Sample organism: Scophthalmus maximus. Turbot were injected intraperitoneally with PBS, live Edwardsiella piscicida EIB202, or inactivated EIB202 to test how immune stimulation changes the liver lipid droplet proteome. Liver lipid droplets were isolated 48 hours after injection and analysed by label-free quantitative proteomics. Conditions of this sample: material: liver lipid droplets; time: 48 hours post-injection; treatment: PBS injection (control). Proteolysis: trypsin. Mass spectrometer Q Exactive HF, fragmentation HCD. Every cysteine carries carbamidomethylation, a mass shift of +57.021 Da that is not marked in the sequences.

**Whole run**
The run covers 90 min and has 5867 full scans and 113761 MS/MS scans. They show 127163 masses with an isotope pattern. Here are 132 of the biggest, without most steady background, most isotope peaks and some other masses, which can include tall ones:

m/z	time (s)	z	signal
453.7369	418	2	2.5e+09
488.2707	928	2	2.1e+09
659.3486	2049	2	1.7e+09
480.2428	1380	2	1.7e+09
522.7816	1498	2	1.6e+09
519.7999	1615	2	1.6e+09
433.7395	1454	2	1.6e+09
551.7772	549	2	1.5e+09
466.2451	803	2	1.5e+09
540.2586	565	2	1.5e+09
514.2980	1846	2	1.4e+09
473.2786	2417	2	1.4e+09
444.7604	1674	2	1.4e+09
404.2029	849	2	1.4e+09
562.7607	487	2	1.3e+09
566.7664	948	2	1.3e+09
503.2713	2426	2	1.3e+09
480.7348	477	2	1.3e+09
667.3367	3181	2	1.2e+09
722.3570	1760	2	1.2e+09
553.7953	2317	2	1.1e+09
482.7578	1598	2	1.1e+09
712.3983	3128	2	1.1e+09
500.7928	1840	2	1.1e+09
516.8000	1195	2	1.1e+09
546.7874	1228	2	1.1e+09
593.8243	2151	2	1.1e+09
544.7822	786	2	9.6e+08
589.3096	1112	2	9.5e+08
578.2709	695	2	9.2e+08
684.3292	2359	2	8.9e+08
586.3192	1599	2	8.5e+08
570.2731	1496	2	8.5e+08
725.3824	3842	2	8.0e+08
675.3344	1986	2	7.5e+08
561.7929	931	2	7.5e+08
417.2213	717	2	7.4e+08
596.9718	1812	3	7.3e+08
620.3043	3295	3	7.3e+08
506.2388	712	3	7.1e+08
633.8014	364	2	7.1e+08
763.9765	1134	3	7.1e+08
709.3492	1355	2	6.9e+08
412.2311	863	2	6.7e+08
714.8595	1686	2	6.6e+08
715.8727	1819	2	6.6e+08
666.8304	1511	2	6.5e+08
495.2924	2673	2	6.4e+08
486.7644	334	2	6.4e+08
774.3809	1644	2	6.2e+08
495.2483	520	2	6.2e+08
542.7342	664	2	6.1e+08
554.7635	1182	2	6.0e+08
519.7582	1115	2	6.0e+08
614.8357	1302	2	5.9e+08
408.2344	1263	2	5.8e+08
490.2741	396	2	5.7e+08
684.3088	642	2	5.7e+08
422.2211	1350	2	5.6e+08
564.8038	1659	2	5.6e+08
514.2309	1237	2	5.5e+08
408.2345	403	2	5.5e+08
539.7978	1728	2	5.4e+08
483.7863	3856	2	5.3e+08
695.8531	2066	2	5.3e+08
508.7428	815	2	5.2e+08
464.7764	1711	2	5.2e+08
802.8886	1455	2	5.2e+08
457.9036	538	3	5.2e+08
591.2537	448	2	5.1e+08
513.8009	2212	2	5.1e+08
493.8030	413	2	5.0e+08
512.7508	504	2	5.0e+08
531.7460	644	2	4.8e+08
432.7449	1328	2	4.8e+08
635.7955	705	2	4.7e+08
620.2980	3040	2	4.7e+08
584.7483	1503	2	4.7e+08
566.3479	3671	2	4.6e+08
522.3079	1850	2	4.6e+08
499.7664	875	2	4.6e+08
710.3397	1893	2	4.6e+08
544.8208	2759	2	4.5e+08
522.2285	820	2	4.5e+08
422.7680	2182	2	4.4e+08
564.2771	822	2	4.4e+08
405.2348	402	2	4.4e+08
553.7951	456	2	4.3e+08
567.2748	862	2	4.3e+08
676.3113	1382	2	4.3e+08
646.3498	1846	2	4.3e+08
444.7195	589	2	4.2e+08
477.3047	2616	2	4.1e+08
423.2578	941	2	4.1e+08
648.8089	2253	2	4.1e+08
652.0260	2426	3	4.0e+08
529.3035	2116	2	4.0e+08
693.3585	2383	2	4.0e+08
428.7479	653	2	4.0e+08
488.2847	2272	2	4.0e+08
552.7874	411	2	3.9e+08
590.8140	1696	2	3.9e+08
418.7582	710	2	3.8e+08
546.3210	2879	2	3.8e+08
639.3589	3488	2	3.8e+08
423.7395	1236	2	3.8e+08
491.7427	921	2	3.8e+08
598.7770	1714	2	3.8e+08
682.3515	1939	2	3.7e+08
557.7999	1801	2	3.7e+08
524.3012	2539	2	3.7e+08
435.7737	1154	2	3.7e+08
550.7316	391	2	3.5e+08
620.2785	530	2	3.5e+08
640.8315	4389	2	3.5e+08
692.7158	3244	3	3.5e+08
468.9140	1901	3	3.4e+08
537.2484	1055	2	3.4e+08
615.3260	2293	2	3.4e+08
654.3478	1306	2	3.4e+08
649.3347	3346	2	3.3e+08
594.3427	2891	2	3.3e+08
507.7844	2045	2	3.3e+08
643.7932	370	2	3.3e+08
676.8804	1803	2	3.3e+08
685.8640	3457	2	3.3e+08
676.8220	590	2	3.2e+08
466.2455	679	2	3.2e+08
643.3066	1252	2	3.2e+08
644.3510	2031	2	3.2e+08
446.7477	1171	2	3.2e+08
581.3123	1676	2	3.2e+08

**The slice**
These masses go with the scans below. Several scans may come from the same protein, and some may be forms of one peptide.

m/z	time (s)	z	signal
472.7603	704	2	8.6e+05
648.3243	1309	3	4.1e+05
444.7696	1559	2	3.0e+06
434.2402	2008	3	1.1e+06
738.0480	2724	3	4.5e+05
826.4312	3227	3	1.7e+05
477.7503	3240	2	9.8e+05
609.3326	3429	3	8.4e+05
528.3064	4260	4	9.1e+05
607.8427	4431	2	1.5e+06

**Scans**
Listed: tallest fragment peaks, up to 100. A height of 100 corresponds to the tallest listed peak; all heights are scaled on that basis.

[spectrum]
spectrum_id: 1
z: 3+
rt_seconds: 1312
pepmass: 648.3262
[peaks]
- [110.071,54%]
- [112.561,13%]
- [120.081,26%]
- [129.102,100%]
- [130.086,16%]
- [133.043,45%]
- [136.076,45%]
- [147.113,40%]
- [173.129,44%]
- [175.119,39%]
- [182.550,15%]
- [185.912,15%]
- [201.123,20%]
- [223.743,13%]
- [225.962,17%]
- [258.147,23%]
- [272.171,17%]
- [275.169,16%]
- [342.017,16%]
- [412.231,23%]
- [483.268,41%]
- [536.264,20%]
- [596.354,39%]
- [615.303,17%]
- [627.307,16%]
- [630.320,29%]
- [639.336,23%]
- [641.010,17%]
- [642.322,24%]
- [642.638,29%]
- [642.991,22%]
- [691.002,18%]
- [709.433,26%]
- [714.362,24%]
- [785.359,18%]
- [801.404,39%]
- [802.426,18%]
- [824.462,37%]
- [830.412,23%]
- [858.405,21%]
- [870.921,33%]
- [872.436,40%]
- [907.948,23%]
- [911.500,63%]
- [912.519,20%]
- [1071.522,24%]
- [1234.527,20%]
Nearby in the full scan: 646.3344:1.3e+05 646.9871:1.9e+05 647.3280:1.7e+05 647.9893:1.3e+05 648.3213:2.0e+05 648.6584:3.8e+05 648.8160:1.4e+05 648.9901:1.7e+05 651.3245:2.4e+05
Fragment ions: 147.113 -> y1+ +K, 275.169 -> y2+ +Q, 412.231 -> y3+ +H, 483.268 -> y4+ +A, 596.354 -> y5+ +L, 709.433 -> y6+ +L, 824.462 -> y7+ +D, 911.500 -> y8+ +S, 1071.522 -> y9+ +C, 536.264 -> y9++, 615.303 -> y11++ +SA, 858.405 -> y15++, 907.948 -> y16++ +V, 714.362 -> b6+, 801.404 -> b7+ +S, 872.436 -> b8+ +A, 1234.527 -> b11+ +CSD, 129.102 -> y1-H2O+, 130.086 -> y1-NH3+, 258.147 -> y2-NH3+, 785.359 -> y14-NH3++, 642.322 -> parent-H2O+++, 642.638 -> parent-NH3+++, 110.071 -> imm H, 133.043 -> imm C(cam)
What it could be:
#1 KVEELDSACSDLLAHQK (almost certain, 99%)
Source protein: Phosphorylase b kinase regulatory subunit (phka1a, A0A2U9B0M2)

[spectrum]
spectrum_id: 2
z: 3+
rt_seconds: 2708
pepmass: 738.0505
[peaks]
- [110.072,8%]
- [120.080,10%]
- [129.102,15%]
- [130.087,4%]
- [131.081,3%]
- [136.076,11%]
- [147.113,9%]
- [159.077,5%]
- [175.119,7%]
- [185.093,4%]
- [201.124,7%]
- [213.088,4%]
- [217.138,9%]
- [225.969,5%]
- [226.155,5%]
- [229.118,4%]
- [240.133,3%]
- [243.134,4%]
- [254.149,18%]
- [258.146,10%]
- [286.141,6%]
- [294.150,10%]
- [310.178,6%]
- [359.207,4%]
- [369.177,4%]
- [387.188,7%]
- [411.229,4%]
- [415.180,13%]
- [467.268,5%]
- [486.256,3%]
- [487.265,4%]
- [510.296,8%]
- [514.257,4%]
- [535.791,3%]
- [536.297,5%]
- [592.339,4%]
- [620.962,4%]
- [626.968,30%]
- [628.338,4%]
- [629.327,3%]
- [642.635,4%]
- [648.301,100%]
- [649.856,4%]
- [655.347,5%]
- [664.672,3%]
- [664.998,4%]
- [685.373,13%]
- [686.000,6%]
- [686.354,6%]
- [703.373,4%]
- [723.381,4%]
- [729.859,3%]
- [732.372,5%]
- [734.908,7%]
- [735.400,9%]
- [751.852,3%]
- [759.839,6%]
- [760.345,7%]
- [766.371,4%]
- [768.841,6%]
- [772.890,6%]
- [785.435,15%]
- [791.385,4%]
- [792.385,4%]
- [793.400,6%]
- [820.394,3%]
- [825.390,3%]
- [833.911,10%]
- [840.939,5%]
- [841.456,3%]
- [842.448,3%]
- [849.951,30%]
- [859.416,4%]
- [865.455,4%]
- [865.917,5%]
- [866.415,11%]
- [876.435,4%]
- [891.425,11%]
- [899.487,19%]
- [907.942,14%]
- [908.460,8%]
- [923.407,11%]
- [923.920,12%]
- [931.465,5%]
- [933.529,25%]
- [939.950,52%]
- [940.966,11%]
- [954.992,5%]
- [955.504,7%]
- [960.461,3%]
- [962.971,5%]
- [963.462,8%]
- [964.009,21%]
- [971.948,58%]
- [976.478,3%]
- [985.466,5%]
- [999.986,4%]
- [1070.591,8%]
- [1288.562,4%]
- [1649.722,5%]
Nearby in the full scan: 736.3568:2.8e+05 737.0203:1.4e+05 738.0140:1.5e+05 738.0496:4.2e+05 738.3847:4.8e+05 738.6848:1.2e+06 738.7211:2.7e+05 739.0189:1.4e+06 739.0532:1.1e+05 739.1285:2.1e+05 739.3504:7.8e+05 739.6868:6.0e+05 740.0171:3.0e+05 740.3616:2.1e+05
Fragment ions: 175.119 -> y1+ +R, 359.207 -> y3+ +PS, 487.265 -> y4+ +Q, 933.529 -> y8+, 467.268 -> y8++, 1070.591 -> y9+ +H, 592.339 -> y10++ +I, 649.856 -> y11++ +D, 685.373 -> y12++ +A, 734.908 -> y13++ +V, 785.435 -> y14++ +T, 849.951 -> y15++ +E, 899.487 -> y16++ +V, 964.009 -> y17++ +E, 286.141 -> b3+ +N(+0.98)GI, 415.180 -> b4+ +E, 514.257 -> b5+ +V, 840.939 -> y15-H2O++, 954.992 -> y17-H2O++, 955.504 -> y17-NH3++, 258.146 -> a3+, 387.188 -> a4+, 486.256 -> a5+, 732.372 -> parent-NH3+++, 110.072 -> imm H
What it could be:
#1 N(+0.98)GIEVETVADIHPIHVQPSR (almost certain, 98%)
Source protein: Phosphorylase b kinase regulatory subunit (phka1a, A0A2U9B0M2)

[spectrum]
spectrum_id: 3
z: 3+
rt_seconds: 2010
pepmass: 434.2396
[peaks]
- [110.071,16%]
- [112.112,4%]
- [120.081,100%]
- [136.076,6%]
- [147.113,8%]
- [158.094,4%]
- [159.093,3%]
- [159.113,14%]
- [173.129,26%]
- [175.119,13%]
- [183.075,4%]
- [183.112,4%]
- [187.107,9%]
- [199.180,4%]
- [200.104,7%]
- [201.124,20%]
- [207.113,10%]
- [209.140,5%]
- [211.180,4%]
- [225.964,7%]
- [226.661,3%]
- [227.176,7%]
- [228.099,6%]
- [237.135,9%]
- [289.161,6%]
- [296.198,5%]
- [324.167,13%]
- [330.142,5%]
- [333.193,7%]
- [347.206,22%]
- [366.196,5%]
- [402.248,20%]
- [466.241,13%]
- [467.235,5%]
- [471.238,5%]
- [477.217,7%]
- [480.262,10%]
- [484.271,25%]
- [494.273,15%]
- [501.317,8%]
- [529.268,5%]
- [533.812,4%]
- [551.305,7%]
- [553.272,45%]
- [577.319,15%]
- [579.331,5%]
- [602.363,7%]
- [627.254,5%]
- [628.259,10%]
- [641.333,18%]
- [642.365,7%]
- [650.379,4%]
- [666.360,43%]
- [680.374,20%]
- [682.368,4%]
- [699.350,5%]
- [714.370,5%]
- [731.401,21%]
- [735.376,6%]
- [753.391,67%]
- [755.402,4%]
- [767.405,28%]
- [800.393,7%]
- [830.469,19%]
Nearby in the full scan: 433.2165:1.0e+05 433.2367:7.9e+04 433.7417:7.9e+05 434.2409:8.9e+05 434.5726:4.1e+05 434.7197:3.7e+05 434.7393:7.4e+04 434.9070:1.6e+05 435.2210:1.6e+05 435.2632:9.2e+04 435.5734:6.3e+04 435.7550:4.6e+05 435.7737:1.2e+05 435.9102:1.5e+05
Fragment ions: 175.119 -> y1+ +R, 289.161 -> y2+ +N, 402.248 -> y3+ +L, 501.317 -> y4+ +V, 602.363 -> y5+ +T, 731.401 -> y6+ +E, 830.469 -> y7+ +V, 484.271 -> y8++ +H, 533.812 -> y9++ +V, 577.319 -> y10++ +S, 471.238 -> b4+, 699.350 -> b6+ +VE, 800.393 -> b7+ +T, 158.094 -> y1-NH3+, 714.370 -> y6-NH3+, 207.113 -> a2+, 324.167 -> int SVH, 110.071 -> imm H, 120.081 -> imm F
What it could be:
#1 FSVHVETVLNR (almost certain, 99%)
Source protein: Phosphorylase b kinase regulatory subunit (phka1a, A0A2U9B0M2)

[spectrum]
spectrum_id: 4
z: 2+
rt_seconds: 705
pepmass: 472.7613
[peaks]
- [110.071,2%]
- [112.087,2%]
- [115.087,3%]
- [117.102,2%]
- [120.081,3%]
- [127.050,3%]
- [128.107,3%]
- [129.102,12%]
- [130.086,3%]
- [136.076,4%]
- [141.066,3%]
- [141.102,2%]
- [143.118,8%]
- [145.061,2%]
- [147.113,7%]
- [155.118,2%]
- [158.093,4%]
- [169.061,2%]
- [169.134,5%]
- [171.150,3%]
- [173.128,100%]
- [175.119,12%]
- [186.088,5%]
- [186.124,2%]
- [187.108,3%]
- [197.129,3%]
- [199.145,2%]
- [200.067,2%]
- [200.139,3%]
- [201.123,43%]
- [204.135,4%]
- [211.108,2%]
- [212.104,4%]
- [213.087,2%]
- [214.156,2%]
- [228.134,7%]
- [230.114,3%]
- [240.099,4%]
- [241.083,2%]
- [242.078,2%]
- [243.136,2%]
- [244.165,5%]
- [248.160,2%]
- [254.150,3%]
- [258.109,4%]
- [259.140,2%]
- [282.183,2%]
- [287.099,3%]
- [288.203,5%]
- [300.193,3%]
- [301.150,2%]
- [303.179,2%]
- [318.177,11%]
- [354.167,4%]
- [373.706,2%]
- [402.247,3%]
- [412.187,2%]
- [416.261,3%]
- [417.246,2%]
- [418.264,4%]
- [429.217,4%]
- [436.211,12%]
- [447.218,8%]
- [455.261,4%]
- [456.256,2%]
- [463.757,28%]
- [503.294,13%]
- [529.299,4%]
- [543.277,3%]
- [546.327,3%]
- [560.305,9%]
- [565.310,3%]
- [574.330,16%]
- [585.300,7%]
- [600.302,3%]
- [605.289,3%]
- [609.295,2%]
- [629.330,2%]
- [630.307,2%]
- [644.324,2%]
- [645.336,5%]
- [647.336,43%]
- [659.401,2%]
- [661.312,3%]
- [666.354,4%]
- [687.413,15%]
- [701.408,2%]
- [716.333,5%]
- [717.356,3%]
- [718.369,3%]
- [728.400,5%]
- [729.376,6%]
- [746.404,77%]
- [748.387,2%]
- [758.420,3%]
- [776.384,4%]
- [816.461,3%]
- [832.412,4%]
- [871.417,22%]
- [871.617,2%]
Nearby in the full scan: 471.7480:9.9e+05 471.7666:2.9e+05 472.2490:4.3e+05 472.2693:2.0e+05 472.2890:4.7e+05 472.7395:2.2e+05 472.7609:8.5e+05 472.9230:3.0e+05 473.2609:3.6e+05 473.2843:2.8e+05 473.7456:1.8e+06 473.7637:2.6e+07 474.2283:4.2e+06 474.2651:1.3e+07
Fragment ions: 175.119 -> y1+ +R, 303.179 -> y2+ +Q, 416.261 -> y3+ +L, 503.294 -> y4+ +S, 574.330 -> y5+ +A, 687.413 -> y6+ +L, 816.461 -> y7+ +E, 258.109 -> b2+ +QE, 158.093 -> y1-NH3+, 240.099 -> b2-H2O+, 241.083 -> b2-NH3+, 354.167 -> b3-NH3+, 230.114 -> a2+, 463.757 -> parent-H2O++, 112.087 -> imm R-NH3
What it could be:
#1 QELASLQR (almost certain, 99%)
Source protein: Putative A-kinase anchor protein 13-like (SMAX5B_013211, A0A2U9BDC5)

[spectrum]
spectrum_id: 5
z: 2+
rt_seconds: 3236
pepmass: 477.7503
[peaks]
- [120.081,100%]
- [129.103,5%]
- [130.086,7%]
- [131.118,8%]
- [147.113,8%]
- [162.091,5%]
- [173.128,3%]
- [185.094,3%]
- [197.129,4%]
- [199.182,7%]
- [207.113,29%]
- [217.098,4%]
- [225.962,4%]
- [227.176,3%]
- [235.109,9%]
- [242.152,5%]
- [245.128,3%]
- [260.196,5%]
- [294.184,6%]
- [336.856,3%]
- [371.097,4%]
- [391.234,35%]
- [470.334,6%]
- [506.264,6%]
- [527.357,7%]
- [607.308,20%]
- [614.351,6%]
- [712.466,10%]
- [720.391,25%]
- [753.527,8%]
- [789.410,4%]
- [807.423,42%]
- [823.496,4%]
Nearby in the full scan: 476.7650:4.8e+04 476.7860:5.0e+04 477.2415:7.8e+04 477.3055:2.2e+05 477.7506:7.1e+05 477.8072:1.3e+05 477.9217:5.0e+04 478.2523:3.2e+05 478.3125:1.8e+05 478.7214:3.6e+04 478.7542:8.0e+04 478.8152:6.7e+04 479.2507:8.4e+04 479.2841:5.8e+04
Fragment ions: 147.113 -> y1+ +K, 294.184 -> y2+ +F, 391.234 -> y3+ +P, 506.264 -> y4+ +D, 607.308 -> y5+ +T, 720.391 -> y6+ +L, 807.423 -> y7+ +S, 235.109 -> b2+ +FS, 129.103 -> y1-H2O+, 130.086 -> y1-NH3+, 789.410 -> y7-H2O+, 217.098 -> b2-H2O+, 207.113 -> a2+, 245.128 -> int PF, 120.081 -> imm F
What it could be:
#1 FSLTDPFK (almost certain, 99%)
Source protein: Phosphorylase b kinase regulatory subunit (phka1a, A0A2U9B0M2)

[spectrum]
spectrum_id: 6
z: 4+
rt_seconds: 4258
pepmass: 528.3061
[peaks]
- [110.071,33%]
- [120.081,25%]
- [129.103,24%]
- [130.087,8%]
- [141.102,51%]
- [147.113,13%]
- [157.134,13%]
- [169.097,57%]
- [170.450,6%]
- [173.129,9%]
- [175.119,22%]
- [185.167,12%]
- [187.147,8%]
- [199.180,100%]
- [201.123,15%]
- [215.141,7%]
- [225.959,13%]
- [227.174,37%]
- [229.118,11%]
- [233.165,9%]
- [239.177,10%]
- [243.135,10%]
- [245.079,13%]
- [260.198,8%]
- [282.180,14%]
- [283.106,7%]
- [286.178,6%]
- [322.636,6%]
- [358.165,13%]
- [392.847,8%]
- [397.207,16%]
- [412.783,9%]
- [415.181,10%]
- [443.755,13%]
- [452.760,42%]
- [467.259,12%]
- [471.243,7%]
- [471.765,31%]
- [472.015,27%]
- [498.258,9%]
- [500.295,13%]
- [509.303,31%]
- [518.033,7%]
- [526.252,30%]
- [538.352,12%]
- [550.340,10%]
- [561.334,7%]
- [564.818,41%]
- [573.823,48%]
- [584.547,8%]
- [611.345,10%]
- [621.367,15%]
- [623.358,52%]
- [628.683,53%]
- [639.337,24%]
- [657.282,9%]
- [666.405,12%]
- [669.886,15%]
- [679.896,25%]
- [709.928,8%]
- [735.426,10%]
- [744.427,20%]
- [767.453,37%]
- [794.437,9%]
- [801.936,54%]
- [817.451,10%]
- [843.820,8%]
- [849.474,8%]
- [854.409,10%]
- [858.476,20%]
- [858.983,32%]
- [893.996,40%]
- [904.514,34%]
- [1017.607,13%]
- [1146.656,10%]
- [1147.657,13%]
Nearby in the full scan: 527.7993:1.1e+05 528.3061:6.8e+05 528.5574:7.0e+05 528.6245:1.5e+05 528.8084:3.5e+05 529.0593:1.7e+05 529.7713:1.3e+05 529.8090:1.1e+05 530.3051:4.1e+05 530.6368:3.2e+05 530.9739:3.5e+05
Fragment ions: 175.119 -> y1+ +R, 538.352 -> y4+ +HLL, 666.405 -> y5+ +Q, 767.453 -> y6+ +T, 904.514 -> y7+ +H, 452.760 -> y7++, 1017.607 -> y8+ +L, 509.303 -> y8++, 573.823 -> y9++ +E, 623.358 -> y10++ +V, 679.896 -> y11++ +L, 744.427 -> y12++ +E, 801.936 -> y13++ +D, 858.476 -> y14++ +L, 893.996 -> y15++ +A, 628.683 -> y16+++ +P, 471.765 -> y16++++, 227.174 -> b2+ +LL, 443.755 -> y7-H2O++, 500.295 -> y8-H2O++, 564.818 -> y9-H2O++, 849.474 -> y14-H2O++, 199.180 -> a2+, 141.102 -> int PA-CO, 169.097 -> int PA, 201.123 -> int LD-CO, 215.141 -> int EL-CO, 229.118 -> int LD, 243.135 -> int EL, 245.079 -> int DE, 282.180 -> int LPA, 397.207 -> int PALD, 471.243 -> int LDEL, 526.252 -> int PALDE, 639.337 -> int PALDEL, 110.071 -> imm H, 472.015 -> y16++++ 13C, 858.983 -> y14++ 13C
What it could be:
#1 LLPALDELVELHTQHLLR (almost certain, 99%)
Source protein: Putative A-kinase anchor protein 13-like (SMAX5B_013211, A0A2U9BDC5)

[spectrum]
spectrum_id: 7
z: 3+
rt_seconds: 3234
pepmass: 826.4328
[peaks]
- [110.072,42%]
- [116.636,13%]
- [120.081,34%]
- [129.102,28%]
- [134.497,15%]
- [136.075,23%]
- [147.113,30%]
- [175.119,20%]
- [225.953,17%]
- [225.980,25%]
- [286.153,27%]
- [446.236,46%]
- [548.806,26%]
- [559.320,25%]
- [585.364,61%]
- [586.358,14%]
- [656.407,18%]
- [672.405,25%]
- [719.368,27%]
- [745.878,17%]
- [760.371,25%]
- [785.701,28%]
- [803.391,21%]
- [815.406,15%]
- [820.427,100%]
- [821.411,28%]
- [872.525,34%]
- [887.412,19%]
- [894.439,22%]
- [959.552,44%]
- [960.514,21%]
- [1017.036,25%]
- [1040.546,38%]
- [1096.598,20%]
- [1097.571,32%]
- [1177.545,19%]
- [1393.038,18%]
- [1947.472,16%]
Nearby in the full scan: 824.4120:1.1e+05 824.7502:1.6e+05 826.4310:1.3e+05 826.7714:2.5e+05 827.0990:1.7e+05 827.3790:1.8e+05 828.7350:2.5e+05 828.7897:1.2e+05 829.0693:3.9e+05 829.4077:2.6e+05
Fragment ions: 175.119 -> y1+ +R, 446.236 -> y4+ +PSS, 559.320 -> y5+ +I, 672.405 -> y6+ +I, 872.525 -> y8+ +SL, 959.552 -> y9+ +S, 1096.598 -> y10+ +H, 548.806 -> y10++, 719.368 -> y13++ +PED, 286.153 -> b2+ +ER, 1040.546 -> b9+, 803.391 -> b14++, 894.439 -> b16-H2O++, 820.427 -> parent-H2O+++, 110.072 -> imm H
What it could be:
#1 ERPWSAILSPEDHSSLIIPSSR (highly likely, 90%)
Source protein: Putative A-kinase anchor protein 13-like (SMAX5B_013211, A0A2U9BDC5)

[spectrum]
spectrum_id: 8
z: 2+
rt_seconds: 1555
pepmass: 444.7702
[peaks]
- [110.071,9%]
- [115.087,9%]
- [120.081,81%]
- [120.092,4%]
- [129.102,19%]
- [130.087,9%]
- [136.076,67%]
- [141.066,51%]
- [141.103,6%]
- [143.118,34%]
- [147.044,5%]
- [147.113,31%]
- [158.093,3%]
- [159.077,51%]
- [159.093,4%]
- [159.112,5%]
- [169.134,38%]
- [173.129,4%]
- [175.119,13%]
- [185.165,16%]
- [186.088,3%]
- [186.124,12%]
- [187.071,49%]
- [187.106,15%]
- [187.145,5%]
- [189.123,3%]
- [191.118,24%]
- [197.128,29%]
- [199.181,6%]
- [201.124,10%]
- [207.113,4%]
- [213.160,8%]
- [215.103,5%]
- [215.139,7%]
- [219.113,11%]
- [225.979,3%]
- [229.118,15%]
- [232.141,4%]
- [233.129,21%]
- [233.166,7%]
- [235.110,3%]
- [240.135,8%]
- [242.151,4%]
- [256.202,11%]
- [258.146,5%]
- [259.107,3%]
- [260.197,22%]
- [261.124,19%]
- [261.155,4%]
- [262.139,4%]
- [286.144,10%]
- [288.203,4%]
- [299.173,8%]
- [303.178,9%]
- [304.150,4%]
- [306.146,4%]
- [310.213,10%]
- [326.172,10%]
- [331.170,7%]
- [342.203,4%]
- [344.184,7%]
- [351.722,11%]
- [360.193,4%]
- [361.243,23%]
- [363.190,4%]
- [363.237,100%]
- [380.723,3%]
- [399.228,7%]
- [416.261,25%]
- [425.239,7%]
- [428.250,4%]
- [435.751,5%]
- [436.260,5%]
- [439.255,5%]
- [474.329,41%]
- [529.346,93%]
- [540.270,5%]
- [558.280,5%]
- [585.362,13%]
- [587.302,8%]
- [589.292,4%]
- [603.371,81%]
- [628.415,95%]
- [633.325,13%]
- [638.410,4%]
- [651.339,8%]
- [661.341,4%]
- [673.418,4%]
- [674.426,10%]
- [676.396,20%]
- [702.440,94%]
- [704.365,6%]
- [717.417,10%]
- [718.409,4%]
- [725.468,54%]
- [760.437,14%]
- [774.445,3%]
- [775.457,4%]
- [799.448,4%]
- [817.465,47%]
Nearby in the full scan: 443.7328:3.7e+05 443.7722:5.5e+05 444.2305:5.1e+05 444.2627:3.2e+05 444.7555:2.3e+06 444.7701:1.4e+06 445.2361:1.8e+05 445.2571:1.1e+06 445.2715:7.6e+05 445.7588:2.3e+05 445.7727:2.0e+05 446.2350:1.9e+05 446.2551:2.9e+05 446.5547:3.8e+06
Fragment ions: 175.119 -> y1+ +R, 303.178 -> y2+ +Q, 416.261 -> y3+ +I, 529.346 -> y4+ +L, 628.415 -> y5+ +V, 725.468 -> y6+ +P, 363.237 -> y6++, 261.124 -> b2+ +YP, 360.193 -> b3+ +V, 158.093 -> y1-NH3+, 233.129 -> a2+, 436.260 -> parent-NH3++, 310.213 -> int PVL, 136.076 -> imm Y
What it could be:
#1 YPVLIQR (almost certain, 99%)
Source protein: Putative A-kinase anchor protein 13-like (SMAX5B_013211, A0A2U9BDC5)
Looks chimeric with: ADVELTLK, 2+, precursor 444.75. Ions: 147.113 -> y1+, 187.071 -> b2+, 260.197 -> y2+, 361.243 -> y3+, 474.329 -> y4+, 603.371 -> y5+, 702.440 -> y6+, 817.465 -> y7+

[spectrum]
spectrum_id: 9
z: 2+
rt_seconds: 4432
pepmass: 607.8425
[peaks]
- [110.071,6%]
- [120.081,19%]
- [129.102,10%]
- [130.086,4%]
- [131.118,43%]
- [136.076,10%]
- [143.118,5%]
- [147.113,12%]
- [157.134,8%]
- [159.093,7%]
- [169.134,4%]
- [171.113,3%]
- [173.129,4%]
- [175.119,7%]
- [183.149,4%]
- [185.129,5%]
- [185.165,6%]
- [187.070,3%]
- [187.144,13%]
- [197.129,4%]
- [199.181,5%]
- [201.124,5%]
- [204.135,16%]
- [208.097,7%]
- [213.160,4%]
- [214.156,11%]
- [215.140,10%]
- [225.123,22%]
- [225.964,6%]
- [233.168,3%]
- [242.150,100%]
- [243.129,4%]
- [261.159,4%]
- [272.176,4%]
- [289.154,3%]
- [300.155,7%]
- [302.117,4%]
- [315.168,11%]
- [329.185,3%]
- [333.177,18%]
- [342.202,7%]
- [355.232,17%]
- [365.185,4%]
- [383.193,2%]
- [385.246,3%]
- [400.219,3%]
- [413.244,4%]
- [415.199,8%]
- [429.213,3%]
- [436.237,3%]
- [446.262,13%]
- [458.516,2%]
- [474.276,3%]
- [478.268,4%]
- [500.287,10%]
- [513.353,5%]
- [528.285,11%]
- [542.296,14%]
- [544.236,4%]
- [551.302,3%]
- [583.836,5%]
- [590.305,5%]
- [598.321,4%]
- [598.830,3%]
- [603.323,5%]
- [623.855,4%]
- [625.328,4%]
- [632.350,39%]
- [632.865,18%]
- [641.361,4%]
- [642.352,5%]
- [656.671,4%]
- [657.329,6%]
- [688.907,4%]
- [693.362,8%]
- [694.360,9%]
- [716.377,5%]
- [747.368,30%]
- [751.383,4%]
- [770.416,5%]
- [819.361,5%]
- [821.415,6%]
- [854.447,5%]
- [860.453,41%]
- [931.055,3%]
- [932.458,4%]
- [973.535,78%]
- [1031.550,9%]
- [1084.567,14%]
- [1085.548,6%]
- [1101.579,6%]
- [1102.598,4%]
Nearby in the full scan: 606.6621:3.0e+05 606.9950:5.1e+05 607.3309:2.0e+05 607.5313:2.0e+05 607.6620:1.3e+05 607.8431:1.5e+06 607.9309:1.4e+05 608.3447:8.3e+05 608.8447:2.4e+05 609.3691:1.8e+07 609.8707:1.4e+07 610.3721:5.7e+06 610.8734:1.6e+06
Fragment ions: 147.113 -> y1+ +K, 204.135 -> y2+ +G, 333.177 -> y3+ +E, 446.262 -> y4+ +I, 747.368 -> y6+ +DW, 860.453 -> y7+ +L, 973.535 -> y8+ +I, 551.302 -> y9++ +Q, 242.150 -> b2+ +LQ, 355.232 -> b3+ +I, 129.102 -> y1-H2O+, 130.086 -> y1-NH3+, 315.168 -> y3-H2O+, 365.185 -> y6-H2O++, 478.268 -> y8-H2O++, 1084.567 -> y9-NH3+, 542.296 -> y9-H2O++, 225.123 -> b2-NH3+, 214.156 -> a2+, 598.830 -> parent-H2O++, 187.070 -> int EG, 300.155 -> int IEG, 342.202 -> int ILD, 415.199 -> int LDW, 429.213 -> int WIE, 528.285 -> int ILDW, 544.236 -> int DWIE, 159.093 -> imm W
What it could be:
#1 LQILDWIEGK (almost certain, 99%)
Source protein: Cyclin-G-associated kinase (SMAX5B_010404, A0A2U9BTZ1)

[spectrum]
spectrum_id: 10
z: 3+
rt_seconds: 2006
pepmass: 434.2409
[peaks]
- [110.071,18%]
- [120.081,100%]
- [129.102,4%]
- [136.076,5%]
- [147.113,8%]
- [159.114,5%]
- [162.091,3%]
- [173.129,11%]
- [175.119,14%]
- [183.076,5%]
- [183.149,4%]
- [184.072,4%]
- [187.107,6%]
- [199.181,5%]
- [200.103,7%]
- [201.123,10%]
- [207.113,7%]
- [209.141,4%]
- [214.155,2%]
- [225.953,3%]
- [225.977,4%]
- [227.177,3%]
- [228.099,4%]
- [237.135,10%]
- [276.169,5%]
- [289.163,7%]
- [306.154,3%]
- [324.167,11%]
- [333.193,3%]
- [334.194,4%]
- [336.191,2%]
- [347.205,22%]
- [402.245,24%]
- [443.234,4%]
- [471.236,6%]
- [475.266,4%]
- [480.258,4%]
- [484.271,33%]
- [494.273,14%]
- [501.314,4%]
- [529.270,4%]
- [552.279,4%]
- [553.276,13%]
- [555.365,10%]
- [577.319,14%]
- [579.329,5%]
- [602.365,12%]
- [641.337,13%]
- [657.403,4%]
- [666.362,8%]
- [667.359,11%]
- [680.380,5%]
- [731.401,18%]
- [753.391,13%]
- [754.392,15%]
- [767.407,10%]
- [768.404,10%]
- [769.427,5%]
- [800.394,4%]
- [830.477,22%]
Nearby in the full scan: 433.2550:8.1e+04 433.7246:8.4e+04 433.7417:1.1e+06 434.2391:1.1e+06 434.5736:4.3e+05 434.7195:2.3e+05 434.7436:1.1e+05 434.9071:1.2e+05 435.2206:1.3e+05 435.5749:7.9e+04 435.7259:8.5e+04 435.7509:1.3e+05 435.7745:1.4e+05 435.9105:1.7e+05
Same precursor as scan 3 and at about the same time. Shared peaks include that scan's y2+, y3+, y4+, y5+, y6+, y7+, y8++ and y10++.
Fragment ions: 175.119 -> y1+ +R, 289.163 -> y2+ +N, 402.245 -> y3+ +L, 501.314 -> y4+ +V, 602.365 -> y5+ +T, 731.401 -> y6+ +E, 830.477 -> y7+ +V, 484.271 -> y8++ +H, 577.319 -> y10++ +SV, 471.236 -> b4+, 800.394 -> b7+ +VET, 475.266 -> y8-H2O++, 207.113 -> a2+, 159.114 -> int SV-CO, 173.129 -> int TV-CO, 187.107 -> int SV, 201.123 -> int TV, 209.141 -> int VH-CO, 237.135 -> int VH, 306.154 -> int SVH-H2O, 324.167 -> int SVH, 110.071 -> imm H, 120.081 -> imm F
What it could be:
#1 FSVHVETVLNR (almost certain, 99%)
Source protein: Phosphorylase b kinase regulatory subunit (phka1a, A0A2U9B0M2)

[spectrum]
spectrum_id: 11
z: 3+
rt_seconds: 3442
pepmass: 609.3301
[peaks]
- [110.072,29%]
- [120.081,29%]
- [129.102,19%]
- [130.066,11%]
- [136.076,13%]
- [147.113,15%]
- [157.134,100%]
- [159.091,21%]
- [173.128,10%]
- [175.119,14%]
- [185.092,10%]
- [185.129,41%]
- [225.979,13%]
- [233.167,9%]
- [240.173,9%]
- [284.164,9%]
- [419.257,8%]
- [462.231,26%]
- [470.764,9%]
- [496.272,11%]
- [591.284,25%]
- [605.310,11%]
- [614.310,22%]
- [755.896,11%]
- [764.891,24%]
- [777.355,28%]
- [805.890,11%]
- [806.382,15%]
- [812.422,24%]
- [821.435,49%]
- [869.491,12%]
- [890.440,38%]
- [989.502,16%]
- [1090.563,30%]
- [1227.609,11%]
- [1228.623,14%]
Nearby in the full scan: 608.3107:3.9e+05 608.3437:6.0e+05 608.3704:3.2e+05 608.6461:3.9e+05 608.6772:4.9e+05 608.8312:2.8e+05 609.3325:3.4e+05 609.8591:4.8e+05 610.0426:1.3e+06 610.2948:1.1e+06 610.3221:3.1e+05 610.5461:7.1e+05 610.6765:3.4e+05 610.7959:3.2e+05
Fragment ions: 175.119 -> y1+ +R, 462.231 -> y4+ +GET, 777.355 -> y6+ +WE, 890.440 -> y7+ +L, 989.502 -> y8+ +V, 1090.563 -> y9+ +T, 1227.609 -> y10+ +H, 614.310 -> y10++, 764.891 -> y13++ +STL, 821.435 -> y14++ +L, 185.129 -> b2+ +AL, 605.310 -> y10-H2O++, 755.896 -> y13-H2O++, 812.422 -> y14-H2O++, 157.134 -> a2+, 110.072 -> imm H, 159.091 -> imm W, 1228.623 -> y10+ 13C
What it could be:
#1 ALLSTLHTVLWEGETR (almost certain, 99%)
Source protein: Cyclin-G-associated kinase (SMAX5B_010404, A0A2U9BTZ1)

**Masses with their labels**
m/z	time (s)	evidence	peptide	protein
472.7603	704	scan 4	QELASLQR	Putative A-kinase anchor protein 13-like (A0A2U9BDC5)
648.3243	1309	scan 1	KVEELDSACSDLLAHQK	phka1a
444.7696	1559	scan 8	YPVLIQR	Putative A-kinase anchor protein 13-like (A0A2U9BDC5)
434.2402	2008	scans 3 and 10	FSVHVETVLNR	phka1a
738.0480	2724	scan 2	N(+0.98)GIEVETVADIHPIHVQPSR	phka1a
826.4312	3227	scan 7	ERPWSAILSPEDHSSLIIPSSR	Putative A-kinase anchor protein 13-like (A0A2U9BDC5)
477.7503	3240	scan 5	FSLTDPFK	phka1a
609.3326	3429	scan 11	ALLSTLHTVLWEGETR	Cyclin-G-associated kinase (A0A2U9BTZ1)
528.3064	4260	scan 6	LLPALDELVELHTQHLLR	Putative A-kinase anchor protein 13-like (A0A2U9BDC5)
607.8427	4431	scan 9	LQILDWIEGK	Cyclin-G-associated kinase (A0A2U9BTZ1)

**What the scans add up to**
- Scans 1, 2, 3, 5 and 10: 4 peptides of Phosphorylase b kinase regulatory subunit (phka1a, A0A2U9B0M2). These scans cover residues 458-477, 830-846, 1022-1029 and 1124-1134 of its 1240 residues.
- Scans 4, 6, 7 and 8: 4 peptides of Putative A-kinase anchor protein 13-like (SMAX5B_013211, A0A2U9BDC5). These scans cover residues 1060-1081, 1229-1246, 1346-1352 and 1775-1782 of its 1955 residues.
- Scans 9 and 11: 2 peptides of Cyclin-G-associated kinase (SMAX5B_010404, A0A2U9BTZ1). These scans cover residues 1226-1235 and 1241-1256 of its 1319 residues.